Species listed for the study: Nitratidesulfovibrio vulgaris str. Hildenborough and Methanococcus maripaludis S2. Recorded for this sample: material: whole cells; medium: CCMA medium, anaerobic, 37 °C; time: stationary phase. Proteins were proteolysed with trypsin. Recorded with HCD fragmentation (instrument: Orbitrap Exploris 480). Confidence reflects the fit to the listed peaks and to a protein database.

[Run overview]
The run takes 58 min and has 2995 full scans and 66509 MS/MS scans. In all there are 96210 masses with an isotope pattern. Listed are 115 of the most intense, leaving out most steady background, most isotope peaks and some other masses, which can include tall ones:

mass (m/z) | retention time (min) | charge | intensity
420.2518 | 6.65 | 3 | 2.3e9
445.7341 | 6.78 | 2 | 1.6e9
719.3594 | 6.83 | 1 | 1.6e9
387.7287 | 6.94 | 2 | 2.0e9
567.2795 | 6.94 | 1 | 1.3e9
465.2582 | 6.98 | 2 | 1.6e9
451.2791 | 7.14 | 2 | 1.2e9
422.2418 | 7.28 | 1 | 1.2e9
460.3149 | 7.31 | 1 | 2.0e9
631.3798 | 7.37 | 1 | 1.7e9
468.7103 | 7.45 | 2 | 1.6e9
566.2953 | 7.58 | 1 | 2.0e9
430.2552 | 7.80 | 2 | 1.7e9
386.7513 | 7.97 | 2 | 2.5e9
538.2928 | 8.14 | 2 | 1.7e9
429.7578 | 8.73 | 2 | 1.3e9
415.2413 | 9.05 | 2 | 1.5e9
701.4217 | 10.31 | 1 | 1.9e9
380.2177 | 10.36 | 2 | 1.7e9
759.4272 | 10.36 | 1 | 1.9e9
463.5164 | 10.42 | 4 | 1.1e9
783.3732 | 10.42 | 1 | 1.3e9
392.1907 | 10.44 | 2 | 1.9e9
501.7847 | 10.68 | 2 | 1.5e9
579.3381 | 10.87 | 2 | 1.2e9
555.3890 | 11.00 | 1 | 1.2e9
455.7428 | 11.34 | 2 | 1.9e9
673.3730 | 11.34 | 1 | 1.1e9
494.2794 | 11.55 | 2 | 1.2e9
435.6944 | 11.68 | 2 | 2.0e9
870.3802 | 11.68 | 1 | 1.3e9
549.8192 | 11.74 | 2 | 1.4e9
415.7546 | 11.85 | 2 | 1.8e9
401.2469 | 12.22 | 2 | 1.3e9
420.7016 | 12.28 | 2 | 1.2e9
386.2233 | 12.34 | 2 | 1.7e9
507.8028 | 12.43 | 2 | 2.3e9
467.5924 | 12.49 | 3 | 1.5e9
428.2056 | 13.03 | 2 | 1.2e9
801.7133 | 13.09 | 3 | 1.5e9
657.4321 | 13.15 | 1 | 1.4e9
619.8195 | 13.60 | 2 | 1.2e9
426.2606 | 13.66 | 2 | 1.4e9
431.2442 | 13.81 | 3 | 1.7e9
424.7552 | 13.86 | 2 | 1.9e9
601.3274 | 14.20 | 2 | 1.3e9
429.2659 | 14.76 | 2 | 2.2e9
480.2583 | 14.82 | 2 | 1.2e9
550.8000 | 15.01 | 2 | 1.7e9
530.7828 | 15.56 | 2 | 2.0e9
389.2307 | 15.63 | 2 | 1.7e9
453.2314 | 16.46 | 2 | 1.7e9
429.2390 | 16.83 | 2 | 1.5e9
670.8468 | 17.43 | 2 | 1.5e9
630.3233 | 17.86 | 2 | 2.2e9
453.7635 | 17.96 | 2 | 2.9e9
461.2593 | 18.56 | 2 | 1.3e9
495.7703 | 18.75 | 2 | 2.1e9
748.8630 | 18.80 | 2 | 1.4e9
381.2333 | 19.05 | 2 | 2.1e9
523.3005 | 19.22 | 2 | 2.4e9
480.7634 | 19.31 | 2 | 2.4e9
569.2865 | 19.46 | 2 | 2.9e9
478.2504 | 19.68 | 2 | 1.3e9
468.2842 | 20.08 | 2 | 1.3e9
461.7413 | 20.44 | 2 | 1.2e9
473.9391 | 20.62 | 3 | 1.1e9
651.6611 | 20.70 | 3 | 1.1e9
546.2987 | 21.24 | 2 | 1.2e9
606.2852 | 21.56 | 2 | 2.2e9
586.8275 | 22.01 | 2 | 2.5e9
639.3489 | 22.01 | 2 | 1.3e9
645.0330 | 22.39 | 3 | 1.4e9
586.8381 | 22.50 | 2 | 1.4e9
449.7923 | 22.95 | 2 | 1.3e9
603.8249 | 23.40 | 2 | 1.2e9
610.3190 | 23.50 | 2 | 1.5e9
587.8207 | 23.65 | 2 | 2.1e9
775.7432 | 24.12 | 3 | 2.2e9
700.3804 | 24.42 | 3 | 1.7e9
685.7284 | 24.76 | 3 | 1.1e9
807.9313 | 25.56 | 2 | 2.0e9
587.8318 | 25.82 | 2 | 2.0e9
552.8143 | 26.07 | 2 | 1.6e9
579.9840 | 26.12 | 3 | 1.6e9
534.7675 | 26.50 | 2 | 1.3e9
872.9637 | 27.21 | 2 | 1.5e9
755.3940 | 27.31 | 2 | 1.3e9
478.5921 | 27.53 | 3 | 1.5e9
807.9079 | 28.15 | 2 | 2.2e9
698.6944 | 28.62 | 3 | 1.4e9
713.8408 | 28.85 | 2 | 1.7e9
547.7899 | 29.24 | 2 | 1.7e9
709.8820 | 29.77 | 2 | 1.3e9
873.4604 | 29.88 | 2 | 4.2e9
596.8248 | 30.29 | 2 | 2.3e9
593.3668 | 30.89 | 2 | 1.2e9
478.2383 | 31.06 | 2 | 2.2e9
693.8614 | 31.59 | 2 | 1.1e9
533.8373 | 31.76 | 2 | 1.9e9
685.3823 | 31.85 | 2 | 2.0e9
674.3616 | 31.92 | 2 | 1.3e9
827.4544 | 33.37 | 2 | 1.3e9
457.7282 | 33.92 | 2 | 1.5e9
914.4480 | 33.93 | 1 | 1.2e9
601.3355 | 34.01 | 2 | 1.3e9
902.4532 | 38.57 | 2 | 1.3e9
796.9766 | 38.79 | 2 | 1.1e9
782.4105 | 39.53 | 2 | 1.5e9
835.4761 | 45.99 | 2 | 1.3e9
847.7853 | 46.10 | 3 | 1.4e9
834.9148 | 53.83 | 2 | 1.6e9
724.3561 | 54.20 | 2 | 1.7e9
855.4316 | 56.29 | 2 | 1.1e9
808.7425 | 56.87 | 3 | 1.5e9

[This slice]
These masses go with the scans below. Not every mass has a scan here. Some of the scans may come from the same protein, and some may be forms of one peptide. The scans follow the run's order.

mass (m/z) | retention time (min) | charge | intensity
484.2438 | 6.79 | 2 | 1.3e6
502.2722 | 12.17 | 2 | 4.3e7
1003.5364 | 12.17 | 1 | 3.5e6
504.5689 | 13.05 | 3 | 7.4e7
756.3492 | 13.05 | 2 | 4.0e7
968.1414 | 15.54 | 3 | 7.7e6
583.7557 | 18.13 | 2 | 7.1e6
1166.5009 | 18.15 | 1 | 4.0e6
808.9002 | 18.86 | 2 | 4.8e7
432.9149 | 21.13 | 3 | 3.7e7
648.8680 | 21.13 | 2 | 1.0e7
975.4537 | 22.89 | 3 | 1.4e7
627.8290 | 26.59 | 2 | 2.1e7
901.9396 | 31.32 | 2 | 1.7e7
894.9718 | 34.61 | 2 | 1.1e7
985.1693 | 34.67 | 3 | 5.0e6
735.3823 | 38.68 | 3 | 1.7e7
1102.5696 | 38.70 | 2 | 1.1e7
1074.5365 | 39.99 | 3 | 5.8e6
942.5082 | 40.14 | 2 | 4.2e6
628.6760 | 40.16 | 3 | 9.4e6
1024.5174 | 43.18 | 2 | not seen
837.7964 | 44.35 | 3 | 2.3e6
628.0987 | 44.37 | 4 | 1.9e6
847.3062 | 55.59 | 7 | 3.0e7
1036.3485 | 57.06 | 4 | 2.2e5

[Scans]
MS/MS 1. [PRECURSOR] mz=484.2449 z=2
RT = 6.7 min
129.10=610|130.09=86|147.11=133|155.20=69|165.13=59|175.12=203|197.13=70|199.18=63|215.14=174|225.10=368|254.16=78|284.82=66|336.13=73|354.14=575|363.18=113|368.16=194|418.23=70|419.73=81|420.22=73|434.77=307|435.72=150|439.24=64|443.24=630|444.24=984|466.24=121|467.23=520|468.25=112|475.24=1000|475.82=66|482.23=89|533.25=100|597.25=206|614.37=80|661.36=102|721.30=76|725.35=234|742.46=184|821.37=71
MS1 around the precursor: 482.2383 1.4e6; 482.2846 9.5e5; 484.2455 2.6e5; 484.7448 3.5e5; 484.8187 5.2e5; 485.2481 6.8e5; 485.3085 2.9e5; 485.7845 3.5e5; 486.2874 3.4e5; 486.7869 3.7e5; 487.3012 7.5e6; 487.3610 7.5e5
Peak assignments: 147.11: y1; 482.23: y4; 597.25: y5; 725.35: y6; 363.18: y6²⁺; 419.73: y7²⁺; 821.37: b7; 129.10: y1-H2O; 130.09: y1-NH3; 533.25: y5-CH4SO; 661.36: y6-CH4SO; 468.25: b4-H2O; 215.14: a2; 475.24: precursor-H2O²⁺
Peptide call: ELKDM[Oxidation]TSK
Estimated probability: 99%
Lower-ranked matches: none
Protein: Conserved hypothetical archaeal protein (MMP1721, Q6LWI8, Methanococcus maripaludis)

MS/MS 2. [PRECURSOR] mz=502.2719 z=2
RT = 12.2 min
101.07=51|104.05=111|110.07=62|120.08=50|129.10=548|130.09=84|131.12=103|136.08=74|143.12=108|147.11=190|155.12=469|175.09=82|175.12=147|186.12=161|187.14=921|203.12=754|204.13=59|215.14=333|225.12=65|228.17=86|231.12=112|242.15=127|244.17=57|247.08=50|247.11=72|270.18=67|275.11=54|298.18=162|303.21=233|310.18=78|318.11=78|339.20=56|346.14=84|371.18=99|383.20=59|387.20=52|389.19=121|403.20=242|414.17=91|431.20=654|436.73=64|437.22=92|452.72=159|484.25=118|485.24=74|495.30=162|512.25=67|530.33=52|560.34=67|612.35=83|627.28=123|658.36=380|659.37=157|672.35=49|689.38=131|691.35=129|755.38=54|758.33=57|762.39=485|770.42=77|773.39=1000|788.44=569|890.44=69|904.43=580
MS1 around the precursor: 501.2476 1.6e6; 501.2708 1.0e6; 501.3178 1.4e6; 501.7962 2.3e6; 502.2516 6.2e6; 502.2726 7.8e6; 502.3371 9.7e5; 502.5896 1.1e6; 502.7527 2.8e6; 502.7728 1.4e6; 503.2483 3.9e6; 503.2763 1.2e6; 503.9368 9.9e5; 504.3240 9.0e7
Peak assignments: 175.12: y1; 303.21: y2; 691.35: y5; 762.39: y6; 890.44: y7; 242.15: b2; 436.73: y7-H2O²⁺; 437.22: y7-NH3²⁺; 225.12: b2-NH3; 383.20: b4-NH3; 101.07: Q immonium
Peptide call: LQASWDKR
Estimated probability: 90%
Lower-ranked matches: none
Protein: Tim44-like domain-containing protein (DVU_2771, Q727T3, Nitratidesulfovibrio vulgaris)
Likely also present: VMDYGKYK (2+), giving 147.11: y1; 231.12: b2; 310.18: y2; 495.30: y4; 658.36: y5; 773.39: y6; 904.43: y7

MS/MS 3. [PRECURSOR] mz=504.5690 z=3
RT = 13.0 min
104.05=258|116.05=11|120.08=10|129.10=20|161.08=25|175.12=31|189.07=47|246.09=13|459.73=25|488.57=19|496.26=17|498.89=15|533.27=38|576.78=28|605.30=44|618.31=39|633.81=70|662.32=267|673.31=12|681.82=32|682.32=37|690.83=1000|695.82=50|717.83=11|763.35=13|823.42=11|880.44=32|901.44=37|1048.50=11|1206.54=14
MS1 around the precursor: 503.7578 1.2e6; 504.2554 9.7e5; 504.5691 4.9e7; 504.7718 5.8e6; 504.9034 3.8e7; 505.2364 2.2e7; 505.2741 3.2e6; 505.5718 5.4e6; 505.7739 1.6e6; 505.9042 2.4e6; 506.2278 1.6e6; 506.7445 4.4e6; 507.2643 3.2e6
Peak assignments: 175.12: y1; 618.31: y5; 459.73: y8²⁺; 533.27: y9²⁺; 576.78: y10²⁺; 605.30: y11²⁺; 633.81: y12²⁺; 662.32: y13²⁺; 690.83: y14²⁺; 189.07: b2; 246.09: b3; 901.44: y8-NH3; 1048.50: y9-NH3; 681.82: y14-H2O²⁺; 682.32: y14-NH3²⁺; 161.08: a2; 498.89: precursor-NH3³⁺; 104.05: M immonium; 120.08: F immonium
Peptide call: MGGGGSFGSRPSMQR
Estimated probability: 99%
Lower-ranked matches: none
Protein: Tim44-like domain-containing protein (DVU_2771, Q727T3, Nitratidesulfovibrio vulgaris)

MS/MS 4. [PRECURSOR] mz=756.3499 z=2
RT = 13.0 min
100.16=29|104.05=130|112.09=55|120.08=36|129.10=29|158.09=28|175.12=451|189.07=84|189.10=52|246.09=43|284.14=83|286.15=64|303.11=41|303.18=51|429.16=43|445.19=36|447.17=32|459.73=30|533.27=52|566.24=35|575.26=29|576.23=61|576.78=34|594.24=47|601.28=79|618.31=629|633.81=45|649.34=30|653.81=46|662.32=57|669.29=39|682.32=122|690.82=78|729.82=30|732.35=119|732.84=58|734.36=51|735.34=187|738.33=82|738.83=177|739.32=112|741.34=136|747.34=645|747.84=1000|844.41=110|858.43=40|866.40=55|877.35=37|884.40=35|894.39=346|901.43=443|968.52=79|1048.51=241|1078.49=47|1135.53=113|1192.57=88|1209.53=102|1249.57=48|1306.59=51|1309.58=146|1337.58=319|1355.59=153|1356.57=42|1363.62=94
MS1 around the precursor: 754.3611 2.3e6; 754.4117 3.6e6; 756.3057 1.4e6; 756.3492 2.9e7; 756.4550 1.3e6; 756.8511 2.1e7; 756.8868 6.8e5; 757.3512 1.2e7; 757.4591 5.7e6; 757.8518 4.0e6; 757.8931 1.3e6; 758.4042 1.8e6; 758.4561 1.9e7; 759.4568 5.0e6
The same neutral mass as scan 3, in a different charge state and at about the same time. The peaks in common include scan 3's y1, y5, y8²⁺, y9²⁺, y10²⁺, y12²⁺, y13²⁺ and y14²⁺.
Peak assignments: 175.12: y1; 303.18: y2; 618.31: y5; 459.73: y8²⁺; 533.27: y9²⁺; 576.78: y10²⁺; 633.81: y12²⁺; 662.32: y13²⁺; 690.82: y14²⁺; 189.07: b2; 246.09: b3; 303.11: b4; 447.17: b6; 594.24: b7; 894.39: b10; 1078.49: b12; 1209.53: b13; 1337.58: b14; 669.29: b14²⁺; 158.09: y1-NH3; 286.15: y2-NH3; 601.28: y5-NH3; 844.41: y7-NH3; 901.43: y8-NH3; 1048.51: y9-NH3; 1135.53: y10-NH3; 1192.57: y11-NH3; 1249.57: y12-NH3; 1306.59: y13-NH3; 653.81: y13-NH3²⁺; 1363.62: y14-NH3; 682.32: y14-NH3²⁺; 429.16: b6-H2O; 576.23: b7-H2O; 877.35: b10-NH3; 566.24: a7; 866.40: a10; 1309.58: a14; 747.34: precursor-H2O²⁺; 747.84: precursor-NH3²⁺; 104.05: M immonium; 112.09: R-NH3 immonium; 120.08: F immonium
Peptide call: MGGGGSFGSRPSMQR
Estimated probability: 99%
Lower-ranked matches: none
Protein: Tim44-like domain-containing protein (DVU_2771, Q727T3, Nitratidesulfovibrio vulgaris)

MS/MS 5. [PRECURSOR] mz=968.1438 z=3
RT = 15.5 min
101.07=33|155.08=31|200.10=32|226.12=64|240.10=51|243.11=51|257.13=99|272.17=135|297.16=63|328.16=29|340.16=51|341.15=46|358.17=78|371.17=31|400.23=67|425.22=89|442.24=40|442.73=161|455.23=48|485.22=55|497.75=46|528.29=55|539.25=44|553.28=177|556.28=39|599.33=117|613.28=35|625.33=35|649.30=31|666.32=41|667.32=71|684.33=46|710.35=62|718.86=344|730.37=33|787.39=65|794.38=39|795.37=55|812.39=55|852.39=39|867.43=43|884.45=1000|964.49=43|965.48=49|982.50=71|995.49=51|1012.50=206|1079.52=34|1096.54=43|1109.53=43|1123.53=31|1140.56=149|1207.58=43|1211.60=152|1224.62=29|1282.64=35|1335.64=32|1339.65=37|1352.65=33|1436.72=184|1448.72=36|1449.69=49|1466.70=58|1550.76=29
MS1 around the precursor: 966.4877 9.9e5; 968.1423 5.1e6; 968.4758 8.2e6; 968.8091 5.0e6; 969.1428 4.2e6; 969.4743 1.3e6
Peak assignments: 272.17: y2; 400.23: y3; 528.29: y4; 599.33: y5; 730.37: y6; 787.39: y7; 884.45: y8; 442.73: y8²⁺; 1012.50: y9; 1140.56: y10; 1211.60: y11; 1282.64: y12; 1339.65: y13; 1436.72: y14; 718.86: y14²⁺; 1550.76: y15; 257.13: b2; 358.17: b3; 455.23: b4; 556.28: b5; 684.33: b6; 812.39: b7; 982.50: b9; 1096.54: b10; 1352.65: b12; 1466.70: b13; 710.35: y14-NH3²⁺; 240.10: b2-NH3; 340.16: b3-H2O; 341.15: b3-NH3; 539.25: b5-NH3; 666.32: b6-H2O; 794.38: b7-H2O; 795.37: b7-NH3; 852.39: b8-NH3; 964.49: b9-H2O; 965.48: b9-NH3; 1079.52: b10-NH3; 1207.58: b11-NH3; 1335.64: b12-NH3; 1449.69: b13-NH3; 101.07: a1; 155.08: PG internal; 200.10: AQ internal; 226.12: QP internal; 243.11: NQ internal; 297.16: PGAA internal; 328.16: AQQ internal; 371.17: NQQ internal; 425.22: AQQP internal; 485.22: NQQN internal; 553.28: PGAAQQ internal; 625.33: PTQQGI internal
Peptide call: QQTPTQQGINQQNPGAAQQPGMAQQPR
Estimated probability: 99%
Lower-ranked matches: none
Protein: Tim44-like domain-containing protein (DVU_2771, Q727T3, Nitratidesulfovibrio vulgaris)

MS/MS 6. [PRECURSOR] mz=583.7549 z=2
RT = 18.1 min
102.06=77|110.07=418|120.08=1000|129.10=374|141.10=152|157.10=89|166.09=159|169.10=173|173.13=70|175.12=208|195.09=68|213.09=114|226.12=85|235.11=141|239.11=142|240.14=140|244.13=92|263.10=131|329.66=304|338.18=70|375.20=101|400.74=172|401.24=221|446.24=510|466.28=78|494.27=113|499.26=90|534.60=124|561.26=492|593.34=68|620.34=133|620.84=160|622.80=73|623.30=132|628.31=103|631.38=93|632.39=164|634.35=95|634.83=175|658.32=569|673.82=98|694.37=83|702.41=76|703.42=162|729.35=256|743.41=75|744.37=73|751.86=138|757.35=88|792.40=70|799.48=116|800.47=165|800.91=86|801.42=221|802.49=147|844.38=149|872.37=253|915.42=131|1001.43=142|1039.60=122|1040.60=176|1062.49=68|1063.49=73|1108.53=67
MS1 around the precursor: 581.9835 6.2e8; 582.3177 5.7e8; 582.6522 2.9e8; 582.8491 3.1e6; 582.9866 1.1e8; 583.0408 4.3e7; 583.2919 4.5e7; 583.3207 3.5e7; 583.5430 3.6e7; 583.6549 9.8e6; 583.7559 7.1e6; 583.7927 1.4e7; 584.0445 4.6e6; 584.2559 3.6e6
Peak assignments: 166.09: y1; 499.26: b4; 628.31: b5; 757.35: b6; 872.37: b7; 1001.43: b8; 102.06: E immonium; 120.08: F immonium
Peptide call: RQDVEEDEF
Estimated probability: 99%
Lower-ranked matches: none
Protein: Conserved hypothetical archaeal protein (MMP1721, Q6LWI8, Methanococcus maripaludis)
Likely also present: VGVTHVELHTGHFADAPDAAER (4+), giving 157.10: b2; 175.12: y1; 375.20: y3; 446.24: y4; 494.27: b5; 561.26: y5; 593.34: b6; 658.32: y6; 729.35: y7; 844.38: y8; 915.42: y9; 1062.49: y10

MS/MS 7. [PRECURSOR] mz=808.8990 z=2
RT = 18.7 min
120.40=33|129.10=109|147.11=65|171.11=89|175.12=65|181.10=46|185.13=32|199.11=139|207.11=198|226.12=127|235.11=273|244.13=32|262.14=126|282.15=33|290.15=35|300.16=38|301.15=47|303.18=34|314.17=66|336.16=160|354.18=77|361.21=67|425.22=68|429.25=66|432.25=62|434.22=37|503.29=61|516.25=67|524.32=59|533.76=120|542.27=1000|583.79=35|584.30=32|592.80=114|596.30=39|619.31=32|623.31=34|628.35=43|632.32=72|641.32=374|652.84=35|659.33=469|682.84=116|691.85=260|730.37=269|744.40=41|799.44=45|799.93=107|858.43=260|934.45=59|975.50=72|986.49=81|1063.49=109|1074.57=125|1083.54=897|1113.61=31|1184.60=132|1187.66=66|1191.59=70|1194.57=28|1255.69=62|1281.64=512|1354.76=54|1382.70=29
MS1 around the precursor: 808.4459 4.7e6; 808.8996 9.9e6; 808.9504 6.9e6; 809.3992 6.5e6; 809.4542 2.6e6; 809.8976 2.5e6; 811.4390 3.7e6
Peak assignments: 175.12: y1; 303.18: y2; 434.22: y3; 659.33: y5; 730.37: y6; 858.43: y7; 986.49: y8; 1083.54: y9; 542.27: y9²⁺; 592.80: y10²⁺; 1281.64: y11; 641.32: y11²⁺; 1382.70: y12; 691.85: y12²⁺; 235.11: b2; 336.16: b3; 533.76: y9-NH3²⁺; 583.79: y10-H2O²⁺; 632.32: y11-H2O²⁺; 682.84: y12-H2O²⁺; 516.25: b5-H2O; 207.11: a2; 171.11: TP-CO internal; 181.10: TP-H2O internal; 199.11: TP internal; 226.12: PQ internal; 282.15: TPT-H2O internal; 300.16: TPT internal; 354.18: PQQ internal; 425.22: PQQA internal
Peptide call: SFTPTPQQAPQMQR
Estimated probability: 99%
Lower-ranked matches: none
Protein: Tim44-like domain-containing protein (DVU_2771, Q727T3, Nitratidesulfovibrio vulgaris)
Likely also present: KGDKIVNMNIAAVDK (2+), giving 147.11: y1; 262.14: y2; 301.15: b3; 361.21: y3; 429.25: b4; 432.25: y4; 503.29: y5; 975.50: y9; 1074.57: y10; 1113.61: b10; 1255.69: b12; 1354.76: b13

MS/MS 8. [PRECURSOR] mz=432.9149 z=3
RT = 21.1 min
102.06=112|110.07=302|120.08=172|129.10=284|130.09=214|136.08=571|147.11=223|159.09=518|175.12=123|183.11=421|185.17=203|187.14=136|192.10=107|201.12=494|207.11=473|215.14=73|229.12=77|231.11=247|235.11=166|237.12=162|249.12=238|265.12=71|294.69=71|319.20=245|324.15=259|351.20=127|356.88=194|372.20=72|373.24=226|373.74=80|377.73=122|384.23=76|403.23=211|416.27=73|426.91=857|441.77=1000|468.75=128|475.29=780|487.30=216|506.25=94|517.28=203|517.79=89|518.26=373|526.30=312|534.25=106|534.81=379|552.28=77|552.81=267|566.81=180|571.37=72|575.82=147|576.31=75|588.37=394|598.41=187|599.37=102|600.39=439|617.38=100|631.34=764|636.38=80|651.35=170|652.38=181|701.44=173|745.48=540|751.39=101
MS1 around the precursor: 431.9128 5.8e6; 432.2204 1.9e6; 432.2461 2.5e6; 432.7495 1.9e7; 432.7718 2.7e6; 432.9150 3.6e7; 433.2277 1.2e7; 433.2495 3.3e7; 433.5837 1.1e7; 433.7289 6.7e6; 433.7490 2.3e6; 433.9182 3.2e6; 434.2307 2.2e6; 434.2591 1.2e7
Peak assignments: 147.11: y1; 598.41: y5; 745.48: y6; 373.24: y6²⁺; 441.77: y7²⁺; 534.81: y8²⁺; 356.88: y8³⁺; 229.12: b2; 575.82: b9²⁺; 129.10: y1-H2O; 130.09: y1-NH3; 526.30: y8-NH3²⁺; 534.25: b4-H2O; 468.75: b7-H2O²⁺; 517.28: b8-H2O²⁺; 566.81: b9-H2O²⁺; 102.06: a1; 201.12: a2; 426.91: precursor-H2O³⁺; 324.15: WH internal; 110.07: H immonium; 120.08: F immonium; 159.09: W immonium
Peptide call: EVWHFVRPVK
Estimated probability: 99%
Lower-ranked matches: none
Protein: Tim44-like domain-containing protein (DVU_2771, Q727T3, Nitratidesulfovibrio vulgaris)

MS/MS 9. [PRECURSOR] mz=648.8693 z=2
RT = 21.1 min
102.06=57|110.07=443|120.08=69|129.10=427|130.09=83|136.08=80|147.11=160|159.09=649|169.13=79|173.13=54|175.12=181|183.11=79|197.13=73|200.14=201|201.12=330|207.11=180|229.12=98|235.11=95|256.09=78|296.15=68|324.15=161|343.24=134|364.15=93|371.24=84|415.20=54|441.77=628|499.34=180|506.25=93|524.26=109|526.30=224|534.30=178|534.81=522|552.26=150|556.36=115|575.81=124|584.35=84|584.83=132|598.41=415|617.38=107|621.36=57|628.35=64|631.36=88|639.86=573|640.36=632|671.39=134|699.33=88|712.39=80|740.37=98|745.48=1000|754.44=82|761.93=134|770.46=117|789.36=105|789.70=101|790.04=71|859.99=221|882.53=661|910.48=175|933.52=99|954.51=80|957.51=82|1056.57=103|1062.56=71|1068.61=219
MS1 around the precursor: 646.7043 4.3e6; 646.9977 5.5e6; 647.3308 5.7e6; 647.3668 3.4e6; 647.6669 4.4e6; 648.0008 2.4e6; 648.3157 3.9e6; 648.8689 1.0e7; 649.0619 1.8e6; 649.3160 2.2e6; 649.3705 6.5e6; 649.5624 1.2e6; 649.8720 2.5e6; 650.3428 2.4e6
The same neutral mass as scan 8, in a different charge state and at about the same time. Recurring here: scan 8's b2, b9²⁺, y1, y5, y6, y7²⁺ and y8²⁺.
Peak assignments: 147.11: y1; 343.24: y3; 499.34: y4; 598.41: y5; 745.48: y6; 882.53: y7; 441.77: y7²⁺; 1068.61: y8; 534.81: y8²⁺; 584.35: y9²⁺; 229.12: b2; 415.20: b3; 552.26: b4; 699.33: b5; 954.51: b7; 575.81: b9²⁺; 129.10: y1-H2O; 130.09: y1-NH3; 526.30: y8-NH3²⁺; 102.06: a1; 201.12: a2; 524.26: a4; 639.86: precursor-H2O²⁺; 169.13: PV-CO internal; 197.13: PV internal; 296.15: WH-CO internal; 324.15: WH internal; 110.07: H immonium; 120.08: F immonium; 159.09: W immonium; 640.36: precursor-H2O²⁺ M+1
Peptide call: EVWHFVRPVK
Estimated probability: 99%
Lower-ranked matches: none
Protein: Tim44-like domain-containing protein (DVU_2771, Q727T3, Nitratidesulfovibrio vulgaris)

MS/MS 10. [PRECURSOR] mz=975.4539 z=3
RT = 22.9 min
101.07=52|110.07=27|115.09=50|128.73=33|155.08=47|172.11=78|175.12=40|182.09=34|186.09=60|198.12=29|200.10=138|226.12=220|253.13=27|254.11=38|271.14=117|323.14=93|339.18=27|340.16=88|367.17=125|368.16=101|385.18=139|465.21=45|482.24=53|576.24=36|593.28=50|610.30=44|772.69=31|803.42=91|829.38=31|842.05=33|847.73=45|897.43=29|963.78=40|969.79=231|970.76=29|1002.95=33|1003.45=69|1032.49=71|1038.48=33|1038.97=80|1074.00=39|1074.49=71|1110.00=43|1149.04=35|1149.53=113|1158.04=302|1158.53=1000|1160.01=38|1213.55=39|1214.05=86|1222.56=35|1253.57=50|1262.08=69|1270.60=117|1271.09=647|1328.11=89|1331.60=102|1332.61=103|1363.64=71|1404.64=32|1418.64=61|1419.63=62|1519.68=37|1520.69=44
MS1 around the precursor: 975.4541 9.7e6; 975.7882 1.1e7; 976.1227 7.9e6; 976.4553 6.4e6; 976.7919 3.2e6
Peak assignments: 175.12: y1; 803.42: y7; 1032.49: y9; 1331.60: y12; 1418.64: y13; 1519.68: y14; 1002.95: y19²⁺; 1158.04: y23²⁺; 1270.60: y25²⁺; 200.10: b2; 271.14: b3; 385.18: b4; 482.24: b5; 610.30: b6; 1149.04: y23-H2O²⁺; 1149.53: y23-NH3²⁺; 1213.55: y24-NH3²⁺; 1262.08: y25-NH3²⁺; 182.09: b2-H2O; 253.13: b3-H2O; 254.11: b3-NH3; 367.17: b4-H2O; 368.16: b4-NH3; 593.28: b6-NH3; 101.07: a1; 172.11: a2; 969.79: precursor-NH3³⁺; 186.09: AN internal; 198.12: PQ-CO internal; 226.12: PQ internal; 340.16: NPQ internal; 110.07: H immonium; 1003.45: y19²⁺ M+1; 1214.05: y24-NH3²⁺ M+1; 1332.61: y12 M+1; 1419.63: y13 M+1; 1520.69: y14 M+1
Peptide call: QAANPQPAAAGYGAHTSPSDNDNGWGTLR
Estimated probability: 99%
Lower-ranked matches: none
Protein: Tim44-like domain-containing protein (DVU_2771, Q727T3, Nitratidesulfovibrio vulgaris)

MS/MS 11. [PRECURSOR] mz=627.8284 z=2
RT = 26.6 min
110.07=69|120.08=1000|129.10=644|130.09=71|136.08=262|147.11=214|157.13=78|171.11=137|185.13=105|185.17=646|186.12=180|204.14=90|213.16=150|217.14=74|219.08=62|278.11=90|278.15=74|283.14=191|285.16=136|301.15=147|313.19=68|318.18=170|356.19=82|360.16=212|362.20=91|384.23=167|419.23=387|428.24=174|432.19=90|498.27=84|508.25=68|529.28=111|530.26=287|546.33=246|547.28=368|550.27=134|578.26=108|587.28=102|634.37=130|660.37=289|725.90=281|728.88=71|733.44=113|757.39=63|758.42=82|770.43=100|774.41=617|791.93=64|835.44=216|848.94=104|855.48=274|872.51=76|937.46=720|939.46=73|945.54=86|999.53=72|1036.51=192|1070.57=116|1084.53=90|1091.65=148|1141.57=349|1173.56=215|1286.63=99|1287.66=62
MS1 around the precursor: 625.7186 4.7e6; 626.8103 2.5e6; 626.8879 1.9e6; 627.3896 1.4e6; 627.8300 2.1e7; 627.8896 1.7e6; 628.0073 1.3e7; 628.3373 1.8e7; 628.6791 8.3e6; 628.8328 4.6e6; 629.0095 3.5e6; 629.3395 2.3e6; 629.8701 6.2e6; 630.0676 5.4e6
Peak assignments: 147.11: y1; 204.14: y2; 362.20: y4; 419.23: y5; 547.28: y6; 660.37: y7; 774.41: y8; 1141.57: y11; 171.11: b2; 318.18: b3; 129.10: y1-H2O; 130.09: y1-NH3; 186.12: y2-H2O; 529.28: y6-H2O; 530.26: y6-NH3; 757.39: y8-NH3; 578.26: b5-NH3; 278.11: YN internal; 356.19: NIQ internal; 120.08: F immonium; 136.08: Y immonium
Peptide call: LGFYNIQGGTGK
Estimated probability: 99%
Lower-ranked matches: none
Protein: Conserved hypothetical archaeal protein (MMP1721, Q6LWI8, Methanococcus maripaludis)

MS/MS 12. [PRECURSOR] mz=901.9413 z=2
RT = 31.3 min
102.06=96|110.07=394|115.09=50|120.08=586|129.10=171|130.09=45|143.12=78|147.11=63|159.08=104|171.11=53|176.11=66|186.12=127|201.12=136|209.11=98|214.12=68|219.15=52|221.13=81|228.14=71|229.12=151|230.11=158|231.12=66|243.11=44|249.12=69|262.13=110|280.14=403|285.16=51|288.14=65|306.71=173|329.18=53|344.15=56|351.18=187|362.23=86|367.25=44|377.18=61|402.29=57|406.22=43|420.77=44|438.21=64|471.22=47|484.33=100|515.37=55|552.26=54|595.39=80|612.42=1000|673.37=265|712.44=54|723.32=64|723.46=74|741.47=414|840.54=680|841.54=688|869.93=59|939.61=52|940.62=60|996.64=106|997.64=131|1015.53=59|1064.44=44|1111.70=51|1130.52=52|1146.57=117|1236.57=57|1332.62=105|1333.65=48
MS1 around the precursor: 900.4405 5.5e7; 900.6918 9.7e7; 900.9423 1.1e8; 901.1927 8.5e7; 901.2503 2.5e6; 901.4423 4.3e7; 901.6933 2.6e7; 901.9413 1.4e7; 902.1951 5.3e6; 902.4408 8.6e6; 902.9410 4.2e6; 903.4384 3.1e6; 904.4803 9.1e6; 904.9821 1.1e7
Peak assignments: 147.11: y1; 406.22: y3; 673.37: y6; 1015.53: y9; 1146.57: y10; 1332.62: y11; 229.12: b2; 471.22: b4; 129.10: y1-H2O; 130.09: y1-NH3; 201.12: a2; 102.06: E immonium
Peptide call: VENQWMENVPAVQMK
Estimated probability: 90%
Lower-ranked matches: none
Protein: Conserved hypothetical archaeal protein (MMP1721, Q6LWI8, Methanococcus maripaludis)

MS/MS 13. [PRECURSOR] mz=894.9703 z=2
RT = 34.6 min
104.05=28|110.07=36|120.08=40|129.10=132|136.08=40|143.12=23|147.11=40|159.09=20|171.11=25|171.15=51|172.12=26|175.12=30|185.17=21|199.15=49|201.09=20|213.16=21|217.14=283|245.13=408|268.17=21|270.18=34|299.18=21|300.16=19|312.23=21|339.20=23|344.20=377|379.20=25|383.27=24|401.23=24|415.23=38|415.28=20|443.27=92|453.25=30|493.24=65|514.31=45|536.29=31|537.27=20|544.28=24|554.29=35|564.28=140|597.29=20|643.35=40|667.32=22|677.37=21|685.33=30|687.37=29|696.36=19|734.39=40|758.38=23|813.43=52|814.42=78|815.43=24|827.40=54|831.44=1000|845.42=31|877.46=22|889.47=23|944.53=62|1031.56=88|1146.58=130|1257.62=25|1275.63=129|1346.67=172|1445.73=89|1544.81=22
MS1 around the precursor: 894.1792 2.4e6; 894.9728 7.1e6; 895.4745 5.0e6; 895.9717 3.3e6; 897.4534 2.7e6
Peak assignments: 147.11: y1; 379.20: y3; 493.24: y4; 564.28: y5; 677.37: y6; 734.39: y7; 831.44: y8; 944.53: y9; 1031.56: y10; 1146.58: y11; 1275.63: y12; 1346.67: y13; 1445.73: y14; 1544.81: y15; 245.13: b2; 344.20: b3; 443.27: b4; 514.31: b5; 643.35: b6; 758.38: b7; 845.42: b8; 129.10: y1-H2O; 813.43: y8-H2O; 814.42: y8-NH3; 1257.62: y12-H2O; 827.40: b8-H2O; 217.14: a2; 143.12: VA-CO internal; 171.11: VA internal; 171.15: VV-CO internal; 185.17: IV-CO internal; 199.15: VV internal; 201.09: AE internal; 213.16: IV internal; 268.17: IPG internal; 270.18: VVA internal; 300.16: VAE internal; 312.23: IVV internal; 339.20: PGIA internal; 383.27: IVVA internal; 453.25: PGIAN internal; 554.29: PGIANT internal; 104.05: M immonium
Peptide call: MIVVAEDSIPGIANTMK
Estimated probability: 99%
Lower-ranked matches: none
Protein: Conserved hypothetical archaeal protein (MMP1721, Q6LWI8, Methanococcus maripaludis)

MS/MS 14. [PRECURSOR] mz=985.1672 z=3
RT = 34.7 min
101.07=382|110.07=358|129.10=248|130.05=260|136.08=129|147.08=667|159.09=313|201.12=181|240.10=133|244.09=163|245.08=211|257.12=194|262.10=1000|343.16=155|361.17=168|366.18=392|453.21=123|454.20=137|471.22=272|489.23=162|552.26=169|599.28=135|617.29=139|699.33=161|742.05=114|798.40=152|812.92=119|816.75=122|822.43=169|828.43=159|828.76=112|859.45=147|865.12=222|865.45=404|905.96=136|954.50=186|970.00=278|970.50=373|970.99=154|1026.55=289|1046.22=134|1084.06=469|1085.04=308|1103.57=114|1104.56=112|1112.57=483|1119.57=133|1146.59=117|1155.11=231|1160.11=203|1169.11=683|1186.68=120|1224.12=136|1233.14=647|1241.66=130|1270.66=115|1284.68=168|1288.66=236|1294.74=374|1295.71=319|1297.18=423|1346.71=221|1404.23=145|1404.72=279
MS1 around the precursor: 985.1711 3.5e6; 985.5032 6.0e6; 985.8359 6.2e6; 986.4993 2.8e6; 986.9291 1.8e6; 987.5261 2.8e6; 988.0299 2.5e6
Relative to scan 9, this peptide measures about 1656.76 Da heavier. Recurring here: that scan's b4, b5 and b7.
Peak assignments: 147.08: y1; 262.10: y2; 361.17: y3; 489.23: y4; 617.29: y5; 552.26: b4; 699.33: b5; 798.40: b6; 954.50: b7; 812.92: b14²⁺; 905.96: b15²⁺; 970.00: b16²⁺; 1026.55: b17²⁺; 1084.06: b18²⁺; 1112.57: b19²⁺; 1169.11: b20²⁺; 1233.14: b21²⁺; 1297.18: b22²⁺; 1346.71: b23²⁺; 1404.23: b24²⁺; 130.05: y1-NH3; 244.09: y2-H2O; 245.08: y2-NH3; 343.16: y3-H2O; 471.22: y4-H2O; 599.28: y5-H2O; 1119.57: y20-NH3²⁺; 1103.57: b19-H2O²⁺; 1160.11: b20-H2O²⁺; 1224.12: b21-H2O²⁺; 1288.66: b22-NH3²⁺; 201.12: a2; 257.12: QQ internal; 101.07: Q immonium; 110.07: H immonium; 159.09: W immonium; 970.50: b16²⁺ M+1; 1404.72: b24²⁺ M+1
Peptide call: EVWHFVRPVKGTGMWQLDGIQQVDQ
Estimated probability: 98%
Lower-ranked matches: none
Protein: Tim44-like domain-containing protein (DVU_2771, Q727T3, Nitratidesulfovibrio vulgaris)

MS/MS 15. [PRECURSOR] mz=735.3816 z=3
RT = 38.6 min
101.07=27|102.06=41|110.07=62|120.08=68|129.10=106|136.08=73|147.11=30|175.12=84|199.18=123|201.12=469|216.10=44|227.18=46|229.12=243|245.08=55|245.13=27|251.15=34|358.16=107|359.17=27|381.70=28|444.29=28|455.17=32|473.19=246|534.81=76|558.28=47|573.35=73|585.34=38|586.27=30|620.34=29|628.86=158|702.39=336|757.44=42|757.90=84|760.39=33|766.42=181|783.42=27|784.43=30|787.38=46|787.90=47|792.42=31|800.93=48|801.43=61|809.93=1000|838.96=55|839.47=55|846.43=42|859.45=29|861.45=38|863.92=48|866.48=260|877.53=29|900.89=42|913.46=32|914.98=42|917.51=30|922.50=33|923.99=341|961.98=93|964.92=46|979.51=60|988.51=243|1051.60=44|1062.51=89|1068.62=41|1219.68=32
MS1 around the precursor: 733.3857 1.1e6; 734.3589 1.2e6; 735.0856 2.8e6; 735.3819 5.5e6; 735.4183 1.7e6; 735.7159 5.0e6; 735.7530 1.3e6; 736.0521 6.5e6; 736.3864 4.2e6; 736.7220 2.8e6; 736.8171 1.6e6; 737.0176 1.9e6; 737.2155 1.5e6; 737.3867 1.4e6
Peak assignments: 175.12: y1; 573.35: y4; 1068.62: y9; 534.81: y9²⁺; 585.34: y10²⁺; 628.86: y11²⁺; 702.39: y12²⁺; 766.42: y13²⁺; 809.93: y14²⁺; 866.48: y15²⁺; 923.99: y16²⁺; 988.51: y17²⁺; 229.12: b2; 358.16: b3; 473.19: b4; 784.43: y6-NH3; 1051.60: y9-NH3; 620.34: y11-NH3²⁺; 757.90: y13-NH3²⁺; 800.93: y14-H2O²⁺; 914.98: y16-H2O²⁺; 979.51: y17-H2O²⁺; 201.12: a2; 216.10: SQ internal; 245.08: ED internal; 101.07: Q immonium; 102.06: E immonium; 120.08: F immonium; 801.43: y14-H2O²⁺ M+1
Peptide call: DLEDISQFSTPAVLDEIRR
Estimated probability: 99%
Lower-ranked matches: none
Protein: Tim44-like domain-containing protein (DVU_2771, Q727T3, Nitratidesulfovibrio vulgaris)

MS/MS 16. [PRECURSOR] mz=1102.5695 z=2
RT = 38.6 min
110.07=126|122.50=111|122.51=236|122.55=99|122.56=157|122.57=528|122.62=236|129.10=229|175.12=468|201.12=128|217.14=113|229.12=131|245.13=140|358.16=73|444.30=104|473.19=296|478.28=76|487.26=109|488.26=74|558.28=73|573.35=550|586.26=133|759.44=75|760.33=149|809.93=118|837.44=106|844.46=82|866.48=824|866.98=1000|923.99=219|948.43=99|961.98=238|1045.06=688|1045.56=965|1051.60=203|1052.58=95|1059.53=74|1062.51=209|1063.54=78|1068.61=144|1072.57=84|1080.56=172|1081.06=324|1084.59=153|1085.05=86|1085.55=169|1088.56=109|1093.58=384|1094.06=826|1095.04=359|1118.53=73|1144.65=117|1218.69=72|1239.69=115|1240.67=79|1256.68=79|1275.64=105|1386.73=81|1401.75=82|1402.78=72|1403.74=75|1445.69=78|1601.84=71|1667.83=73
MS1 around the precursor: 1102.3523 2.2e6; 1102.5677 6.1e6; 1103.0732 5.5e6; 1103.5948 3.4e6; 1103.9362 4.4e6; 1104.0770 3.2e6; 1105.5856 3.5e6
Same neutral mass as scan 15, in a different charge state and at about the same time. Shared peaks include scan 15's b3, b4, y1, y4, y9, y14²⁺, y15²⁺ and y16²⁺.
Peak assignments: 175.12: y1; 444.30: y3; 573.35: y4; 1068.61: y9; 1256.68: y11; 809.93: y14²⁺; 866.48: y15²⁺; 923.99: y16²⁺; 1045.06: y18²⁺; 229.12: b2; 358.16: b3; 473.19: b4; 586.26: b5; 948.43: b8; 1051.60: y9-NH3; 1239.69: y11-NH3; 1386.73: y12-NH3; 1601.84: y14-NH3; 201.12: a2; 558.28: a5; 1093.58: precursor-H2O²⁺; 1094.06: precursor-NH3²⁺; 866.98: y15²⁺ M+1; 1045.56: y18²⁺ M+1
Peptide call: DLEDISQFSTPAVLDEIRR
Estimated probability: 99%
Lower-ranked matches: none
Protein: Tim44-like domain-containing protein (DVU_2771, Q727T3, Nitratidesulfovibrio vulgaris)

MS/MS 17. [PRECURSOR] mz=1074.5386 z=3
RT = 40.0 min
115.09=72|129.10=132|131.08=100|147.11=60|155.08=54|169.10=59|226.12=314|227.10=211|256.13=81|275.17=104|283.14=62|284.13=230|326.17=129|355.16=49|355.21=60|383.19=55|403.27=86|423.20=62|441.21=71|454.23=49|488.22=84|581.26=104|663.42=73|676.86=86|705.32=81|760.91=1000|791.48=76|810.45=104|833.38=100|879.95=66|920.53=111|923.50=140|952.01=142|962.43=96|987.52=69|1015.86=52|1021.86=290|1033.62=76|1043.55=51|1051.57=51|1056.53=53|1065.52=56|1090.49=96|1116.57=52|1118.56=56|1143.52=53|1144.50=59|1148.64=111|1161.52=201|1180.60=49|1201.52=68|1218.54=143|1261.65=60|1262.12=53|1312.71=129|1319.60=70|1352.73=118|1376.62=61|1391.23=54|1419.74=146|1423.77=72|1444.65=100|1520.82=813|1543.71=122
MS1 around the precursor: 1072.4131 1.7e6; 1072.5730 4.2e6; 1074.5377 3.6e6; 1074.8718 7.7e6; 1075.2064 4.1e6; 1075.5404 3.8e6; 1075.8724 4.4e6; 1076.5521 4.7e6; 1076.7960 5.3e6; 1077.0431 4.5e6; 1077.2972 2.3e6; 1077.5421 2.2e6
Peak assignments: 147.11: y1; 275.17: y3; 403.27: y4; 663.42: y6; 791.48: y7; 920.53: y8; 1033.62: y9; 1148.64: y10; 1352.73: y12; 676.86: y12²⁺; 1423.77: y13; 1520.82: y14; 760.91: y14²⁺; 810.45: y15²⁺; 923.50: y17²⁺; 952.01: y18²⁺; 987.52: y19²⁺; 1051.57: y20²⁺; 1261.65: y23²⁺; 256.13: b3; 441.21: b5; 1319.60: b13; 1376.62: b14; 129.10: y1-H2O; 423.20: b5-H2O; 581.26: b7-H2O; 131.08: a2; 155.08: GP internal; 169.10: AP internal; 226.12: PQ internal; 227.10: PE internal; 283.14: PQG internal; 284.13: GPE internal; 326.17: PEV internal; 355.16: AGPE internal; 383.19: GPEV internal; 488.22: PAGFD internal
Peptide call: SAPQGGTTYQEQAGPEVPAGFDIEQFIKGAK
Estimated probability: 99%
Lower-ranked matches: none
Protein: Tim44-like domain-containing protein (DVU_2771, Q727T3, Nitratidesulfovibrio vulgaris)

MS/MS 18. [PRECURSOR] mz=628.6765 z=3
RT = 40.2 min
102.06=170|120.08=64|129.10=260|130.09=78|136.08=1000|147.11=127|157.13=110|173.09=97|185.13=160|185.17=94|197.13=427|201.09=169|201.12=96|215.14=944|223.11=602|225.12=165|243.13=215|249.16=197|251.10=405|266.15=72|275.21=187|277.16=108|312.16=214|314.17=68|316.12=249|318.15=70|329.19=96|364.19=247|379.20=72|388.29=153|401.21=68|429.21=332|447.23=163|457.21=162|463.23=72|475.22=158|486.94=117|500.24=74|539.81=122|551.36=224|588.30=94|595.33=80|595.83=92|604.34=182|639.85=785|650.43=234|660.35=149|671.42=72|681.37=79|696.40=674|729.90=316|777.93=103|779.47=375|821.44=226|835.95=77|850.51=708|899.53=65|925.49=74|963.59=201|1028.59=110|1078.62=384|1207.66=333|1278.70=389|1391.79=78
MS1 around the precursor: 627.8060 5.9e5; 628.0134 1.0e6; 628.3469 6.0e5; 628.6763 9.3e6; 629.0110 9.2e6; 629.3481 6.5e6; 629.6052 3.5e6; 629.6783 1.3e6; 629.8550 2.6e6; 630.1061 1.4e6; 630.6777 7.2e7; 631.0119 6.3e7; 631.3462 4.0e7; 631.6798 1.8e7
Peak assignments: 147.11: y1; 275.21: y2; 388.29: y3; 551.36: y4; 650.43: y5; 779.47: y6; 850.51: y7; 963.59: y8; 1078.62: y9; 539.81: y9²⁺; 1207.66: y10; 604.34: y10²⁺; 1278.70: y11; 639.85: y11²⁺; 1391.79: y12; 696.40: y12²⁺; 777.93: y13²⁺; 821.44: y14²⁺; 243.13: b2; 129.10: y1-H2O; 130.09: y1-NH3; 595.33: y10-H2O²⁺; 595.83: y10-NH3²⁺; 225.12: b2-H2O; 312.16: b3-H2O; 475.22: b4-H2O; 588.30: b5-H2O; 102.06: a1; 215.14: a2; 157.13: LA-CO internal; 173.09: AE-CO internal; 185.13: LA internal; 201.09: AE internal; 201.12: LS internal; 223.11: SY-CO internal; 249.16: YL-CO internal; 251.10: SY internal; 277.16: YL internal; 314.17: LAE internal; 316.12: AED internal; 364.19: LSY internal; 136.08: Y immonium
Peptide call: ELSYLAEDLAEVYIKK
Estimated probability: 99%
Lower-ranked matches: none
Protein: Conserved hypothetical archaeal protein (MMP1721, Q6LWI8, Methanococcus maripaludis)
Likely also present: ERFNLPVSIPGYLEEVTLKPGR (4+), giving 329.19: y3; 660.35: b5; 671.42: y6; 899.53: y8

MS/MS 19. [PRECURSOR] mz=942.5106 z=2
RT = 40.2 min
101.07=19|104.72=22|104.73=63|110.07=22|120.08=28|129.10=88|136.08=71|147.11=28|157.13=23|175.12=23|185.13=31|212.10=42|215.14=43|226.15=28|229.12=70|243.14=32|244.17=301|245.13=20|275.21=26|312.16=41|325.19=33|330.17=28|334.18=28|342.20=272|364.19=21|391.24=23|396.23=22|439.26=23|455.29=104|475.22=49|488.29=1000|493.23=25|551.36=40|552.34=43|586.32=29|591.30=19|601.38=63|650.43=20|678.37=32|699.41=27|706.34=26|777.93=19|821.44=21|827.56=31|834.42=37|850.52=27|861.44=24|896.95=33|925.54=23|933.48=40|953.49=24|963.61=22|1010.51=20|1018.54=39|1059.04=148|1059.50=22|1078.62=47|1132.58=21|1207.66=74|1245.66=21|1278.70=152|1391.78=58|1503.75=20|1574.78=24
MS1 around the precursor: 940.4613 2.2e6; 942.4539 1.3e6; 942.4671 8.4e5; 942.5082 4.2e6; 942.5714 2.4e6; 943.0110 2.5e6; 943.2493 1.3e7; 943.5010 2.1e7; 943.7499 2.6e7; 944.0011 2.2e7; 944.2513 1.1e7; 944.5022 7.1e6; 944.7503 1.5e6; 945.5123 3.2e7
The same neutral mass as scan 18, at another charge and at about the same time. Recurring here: that scan's y4, y5, y9, y10, y11, y12, y13²⁺ and y14²⁺.
Peak assignments: 147.11: y1; 275.21: y2; 551.36: y4; 650.43: y5; 1078.62: y9; 1207.66: y10; 1278.70: y11; 1391.78: y12; 777.93: y13²⁺; 821.44: y14²⁺; 243.14: b2; 330.17: b3; 493.23: b4; 129.10: y1-H2O; 312.16: b3-H2O; 475.22: b4-H2O; 215.14: a2; 364.19: LSY internal; 136.08: Y immonium
Peptide call: ELSYLAEDLAEVYIKK
Estimated probability: 99%
Lower-ranked matches: none
Protein: Conserved hypothetical archaeal protein (MMP1721, Q6LWI8, Methanococcus maripaludis)
Likely also present: ALVM[Oxidation]KPIETQLDAQVPNLAFAEENIAIKDDLMGR (4+), giving 175.12: y1; 185.13: b2; 591.30: y5; 834.42: y7; 1018.54: y9; 1245.66: y11; 1503.75: y13; 1574.78: y14

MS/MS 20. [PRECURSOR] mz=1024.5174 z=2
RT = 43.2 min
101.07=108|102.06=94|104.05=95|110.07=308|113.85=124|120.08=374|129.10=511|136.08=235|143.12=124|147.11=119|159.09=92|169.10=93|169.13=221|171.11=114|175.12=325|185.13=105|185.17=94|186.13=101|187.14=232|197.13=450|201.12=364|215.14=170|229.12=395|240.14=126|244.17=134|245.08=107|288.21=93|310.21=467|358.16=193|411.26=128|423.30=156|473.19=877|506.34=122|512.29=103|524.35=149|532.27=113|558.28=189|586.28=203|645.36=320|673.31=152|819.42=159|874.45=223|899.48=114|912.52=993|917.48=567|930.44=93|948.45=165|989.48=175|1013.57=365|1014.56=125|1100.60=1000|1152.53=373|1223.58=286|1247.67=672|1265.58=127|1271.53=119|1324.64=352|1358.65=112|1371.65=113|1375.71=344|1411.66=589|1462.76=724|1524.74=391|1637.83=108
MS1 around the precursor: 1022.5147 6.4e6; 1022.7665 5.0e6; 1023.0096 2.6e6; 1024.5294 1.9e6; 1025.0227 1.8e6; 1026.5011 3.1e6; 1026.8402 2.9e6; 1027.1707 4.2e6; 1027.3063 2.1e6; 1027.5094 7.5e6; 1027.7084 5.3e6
Compared with scan 15, the neutral mass is about 156.10 Da lighter. The peaks in common include scan 15's b2, b3, b4 and y1. Moved by the same mass: scan 15's y9 to 912.52 (y8 here).
Peak assignments: 175.12: y1; 288.21: y2; 532.27: y4; 645.36: y5; 912.52: y8; 1013.57: y9; 1100.60: y10; 1247.67: y11; 1462.76: y13; 229.12: b2; 358.16: b3; 473.19: b4; 586.28: b5; 673.31: b6; 948.45: b8; 201.12: a2; 558.28: a5; 143.12: AV-CO internal; 169.10: PA internal; 171.11: AV internal; 245.08: ED internal; 101.07: Q immonium; 102.06: E immonium; 120.08: F immonium
Peptide call: DLEDISQFSTPAVLDEIR
Estimated probability: 99%
Lower-ranked matches: none
Protein: Tim44-like domain-containing protein (DVU_2771, Q727T3, Nitratidesulfovibrio vulgaris)
Likely also present: TLPVILSTAYDSFQHDLK (2+), giving 147.11: y1; 215.14: b2; 411.26: b4; 512.29: y4; 524.35: b5; 874.45: y7; 989.48: y8; 1152.53: y9; 1411.66: y12; 1524.74: y13; 1637.83: y14

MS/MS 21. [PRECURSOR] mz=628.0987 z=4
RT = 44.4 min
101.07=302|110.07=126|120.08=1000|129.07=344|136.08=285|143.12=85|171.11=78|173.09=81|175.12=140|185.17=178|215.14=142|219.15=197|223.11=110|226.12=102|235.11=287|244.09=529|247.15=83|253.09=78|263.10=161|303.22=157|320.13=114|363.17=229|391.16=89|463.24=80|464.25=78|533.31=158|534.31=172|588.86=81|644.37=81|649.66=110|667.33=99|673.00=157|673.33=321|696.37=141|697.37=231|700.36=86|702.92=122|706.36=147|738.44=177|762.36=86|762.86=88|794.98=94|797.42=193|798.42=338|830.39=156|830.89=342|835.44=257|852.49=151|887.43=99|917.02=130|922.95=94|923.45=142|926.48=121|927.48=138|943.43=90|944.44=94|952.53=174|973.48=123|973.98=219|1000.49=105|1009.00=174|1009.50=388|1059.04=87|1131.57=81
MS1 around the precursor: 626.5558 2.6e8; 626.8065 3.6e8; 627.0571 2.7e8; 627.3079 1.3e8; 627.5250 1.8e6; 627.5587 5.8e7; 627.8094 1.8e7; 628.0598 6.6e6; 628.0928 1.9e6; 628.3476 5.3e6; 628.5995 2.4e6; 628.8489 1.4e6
Relative to scan 18, this peptide measures about 625.36 Da heavier. Moved by the same mass, divided by the ion's charge: that scan's y9²⁺ to 852.49 (y15²⁺ here), y10²⁺ to 917.02 (y16²⁺ here), y11²⁺ to 952.53 (y17²⁺ here).
Peak assignments: 175.12: y1; 588.86: y10²⁺; 702.92: y12²⁺; 738.44: y13²⁺; 794.98: y14²⁺; 852.49: y15²⁺; 917.02: y16²⁺; 952.53: y17²⁺; 215.14: a2; 136.08: Y immonium
Peptide call: ELSYLAEDLAEVYIKKDLAAVR
Estimated probability: 90%
Lower-ranked matches: none
Protein: Conserved hypothetical archaeal protein (MMP1721, Q6LWI8, Methanococcus maripaludis)
Likely also present: AGDFVATAIHDFEGFQTYTEKR (4+), giving 129.07: b2; 244.09: b3; 303.22: y2; 533.31: y4; 696.37: y5; 797.42: y6

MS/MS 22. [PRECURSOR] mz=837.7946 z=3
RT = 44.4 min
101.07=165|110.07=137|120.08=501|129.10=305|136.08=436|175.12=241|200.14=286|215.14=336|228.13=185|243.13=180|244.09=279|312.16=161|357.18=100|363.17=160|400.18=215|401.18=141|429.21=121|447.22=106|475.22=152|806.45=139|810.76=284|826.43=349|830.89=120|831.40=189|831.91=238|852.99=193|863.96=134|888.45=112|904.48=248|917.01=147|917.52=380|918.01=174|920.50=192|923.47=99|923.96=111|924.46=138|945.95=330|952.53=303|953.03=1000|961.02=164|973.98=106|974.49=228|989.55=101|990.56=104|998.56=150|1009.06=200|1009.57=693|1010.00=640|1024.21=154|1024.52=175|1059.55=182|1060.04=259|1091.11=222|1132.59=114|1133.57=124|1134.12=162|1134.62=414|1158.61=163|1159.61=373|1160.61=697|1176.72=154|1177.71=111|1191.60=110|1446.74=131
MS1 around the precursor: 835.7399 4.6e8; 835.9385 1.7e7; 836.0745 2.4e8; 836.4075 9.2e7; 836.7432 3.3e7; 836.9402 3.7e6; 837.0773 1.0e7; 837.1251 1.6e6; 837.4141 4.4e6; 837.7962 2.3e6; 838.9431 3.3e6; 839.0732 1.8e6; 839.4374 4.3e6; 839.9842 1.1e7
Peak assignments: 175.12: y1; 1176.72: y10; 917.01: y16²⁺; 952.53: y17²⁺; 1009.06: y18²⁺; 1134.12: y20²⁺; 243.13: b2; 312.16: b3-H2O; 475.22: b4-H2O; 1159.61: b21-NH3²⁺; 215.14: a2; 136.08: Y immonium; 917.52: y16²⁺ M+1; 953.03: y17²⁺ M+1; 1134.62: y20²⁺ M+1
Peptide call: ELSYLAEDLAEVYIKKDLAAVR via the M+2 peak
Estimated probability: 85%
Lower-ranked matches: none
Protein: Conserved hypothetical archaeal protein (MMP1721, Q6LWI8, Methanococcus maripaludis)

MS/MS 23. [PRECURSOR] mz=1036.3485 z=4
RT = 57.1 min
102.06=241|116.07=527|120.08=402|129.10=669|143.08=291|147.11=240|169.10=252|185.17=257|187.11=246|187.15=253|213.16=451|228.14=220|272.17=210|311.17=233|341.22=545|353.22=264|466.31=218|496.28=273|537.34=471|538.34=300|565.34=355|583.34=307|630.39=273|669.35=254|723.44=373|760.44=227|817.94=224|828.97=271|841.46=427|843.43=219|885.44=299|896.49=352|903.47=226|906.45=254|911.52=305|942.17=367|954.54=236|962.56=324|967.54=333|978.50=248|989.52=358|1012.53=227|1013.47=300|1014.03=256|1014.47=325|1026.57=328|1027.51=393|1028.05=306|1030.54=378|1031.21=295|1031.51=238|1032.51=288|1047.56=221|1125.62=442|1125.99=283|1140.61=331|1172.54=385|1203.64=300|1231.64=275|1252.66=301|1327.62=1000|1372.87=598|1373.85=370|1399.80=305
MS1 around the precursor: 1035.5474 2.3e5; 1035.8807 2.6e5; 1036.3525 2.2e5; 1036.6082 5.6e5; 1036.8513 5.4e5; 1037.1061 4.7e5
Peak assignments: no assignments
Peptide call: unassigned

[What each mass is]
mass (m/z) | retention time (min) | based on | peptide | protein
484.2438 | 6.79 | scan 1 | ELKDM[Oxidation]TSK | Conserved hypothetical archaeal protein (Q6LWI8)
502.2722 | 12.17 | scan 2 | LQASWDKR | Tim44-like domain-containing protein (Q727T3)
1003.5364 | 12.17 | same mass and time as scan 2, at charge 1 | LQASWDKR | Tim44-like domain-containing protein (Q727T3)
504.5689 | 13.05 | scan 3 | MGGGGSFGSRPSMQR | Tim44-like domain-containing protein (Q727T3)
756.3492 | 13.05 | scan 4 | MGGGGSFGSRPSMQR | Tim44-like domain-containing protein (Q727T3)
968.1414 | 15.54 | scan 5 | QQTPTQQGINQQNPGAAQQPGMAQQPR | Tim44-like domain-containing protein (Q727T3)
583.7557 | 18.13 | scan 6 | RQDVEEDEF | Conserved hypothetical archaeal protein (Q6LWI8)
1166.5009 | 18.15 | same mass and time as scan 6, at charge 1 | RQDVEEDEF | Conserved hypothetical archaeal protein (Q6LWI8)
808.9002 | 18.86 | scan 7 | SFTPTPQQAPQMQR | Tim44-like domain-containing protein (Q727T3)
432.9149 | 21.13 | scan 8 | EVWHFVRPVK | Tim44-like domain-containing protein (Q727T3)
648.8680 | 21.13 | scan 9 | EVWHFVRPVK | Tim44-like domain-containing protein (Q727T3)
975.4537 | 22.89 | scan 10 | QAANPQPAAAGYGAHTSPSDNDNGWGTLR | Tim44-like domain-containing protein (Q727T3)
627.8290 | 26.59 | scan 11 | LGFYNIQGGTGK | Conserved hypothetical archaeal protein (Q6LWI8)
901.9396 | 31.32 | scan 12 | VENQWMENVPAVQMK | Conserved hypothetical archaeal protein (Q6LWI8)
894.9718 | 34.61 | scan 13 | MIVVAEDSIPGIANTMK | Conserved hypothetical archaeal protein (Q6LWI8)
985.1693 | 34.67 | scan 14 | EVWHFVRPVKGTGMWQLDGIQQVDQ | Tim44-like domain-containing protein (Q727T3)
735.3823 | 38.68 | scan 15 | DLEDISQFSTPAVLDEIRR | Tim44-like domain-containing protein (Q727T3)
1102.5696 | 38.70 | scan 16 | DLEDISQFSTPAVLDEIRR | Tim44-like domain-containing protein (Q727T3)
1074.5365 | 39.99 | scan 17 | SAPQGGTTYQEQAGPEVPAGFDIEQFIKGAK | Tim44-like domain-containing protein (Q727T3)
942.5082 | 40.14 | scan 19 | ELSYLAEDLAEVYIKK | Conserved hypothetical archaeal protein (Q6LWI8)
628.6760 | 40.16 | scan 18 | ELSYLAEDLAEVYIKK | Conserved hypothetical archaeal protein (Q6LWI8)
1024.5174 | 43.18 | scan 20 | DLEDISQFSTPAVLDEIR | Tim44-like domain-containing protein (Q727T3)
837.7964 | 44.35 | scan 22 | ELSYLAEDLAEVYIKKDLAAVR via the M+2 peak | Conserved hypothetical archaeal protein (Q6LWI8)
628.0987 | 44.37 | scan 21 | ELSYLAEDLAEVYIKKDLAAVR | Conserved hypothetical archaeal protein (Q6LWI8)
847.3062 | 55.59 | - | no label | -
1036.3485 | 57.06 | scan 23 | no label | -

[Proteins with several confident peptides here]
- Scans 1, 6, 11, 12, 13, 18, 19, 21 and 22: 7 peptides of Conserved hypothetical archaeal protein (MMP1721, Q6LWI8, Methanococcus maripaludis). These scans cover residues 3-14, 139-155, 198-212, 218-239 and 246-262 of its 262 residues.
- Scans 2, 3, 4, 5, 7, 8, 9, 10, 14, 15, 16, 17 and 20: 10 peptides of Tim44-like domain-containing protein (DVU_2771, Q727T3, Nitratidesulfovibrio vulgaris). These scans cover residues 40-95, 152-211, 217-243 and 297-321 of its 321 residues.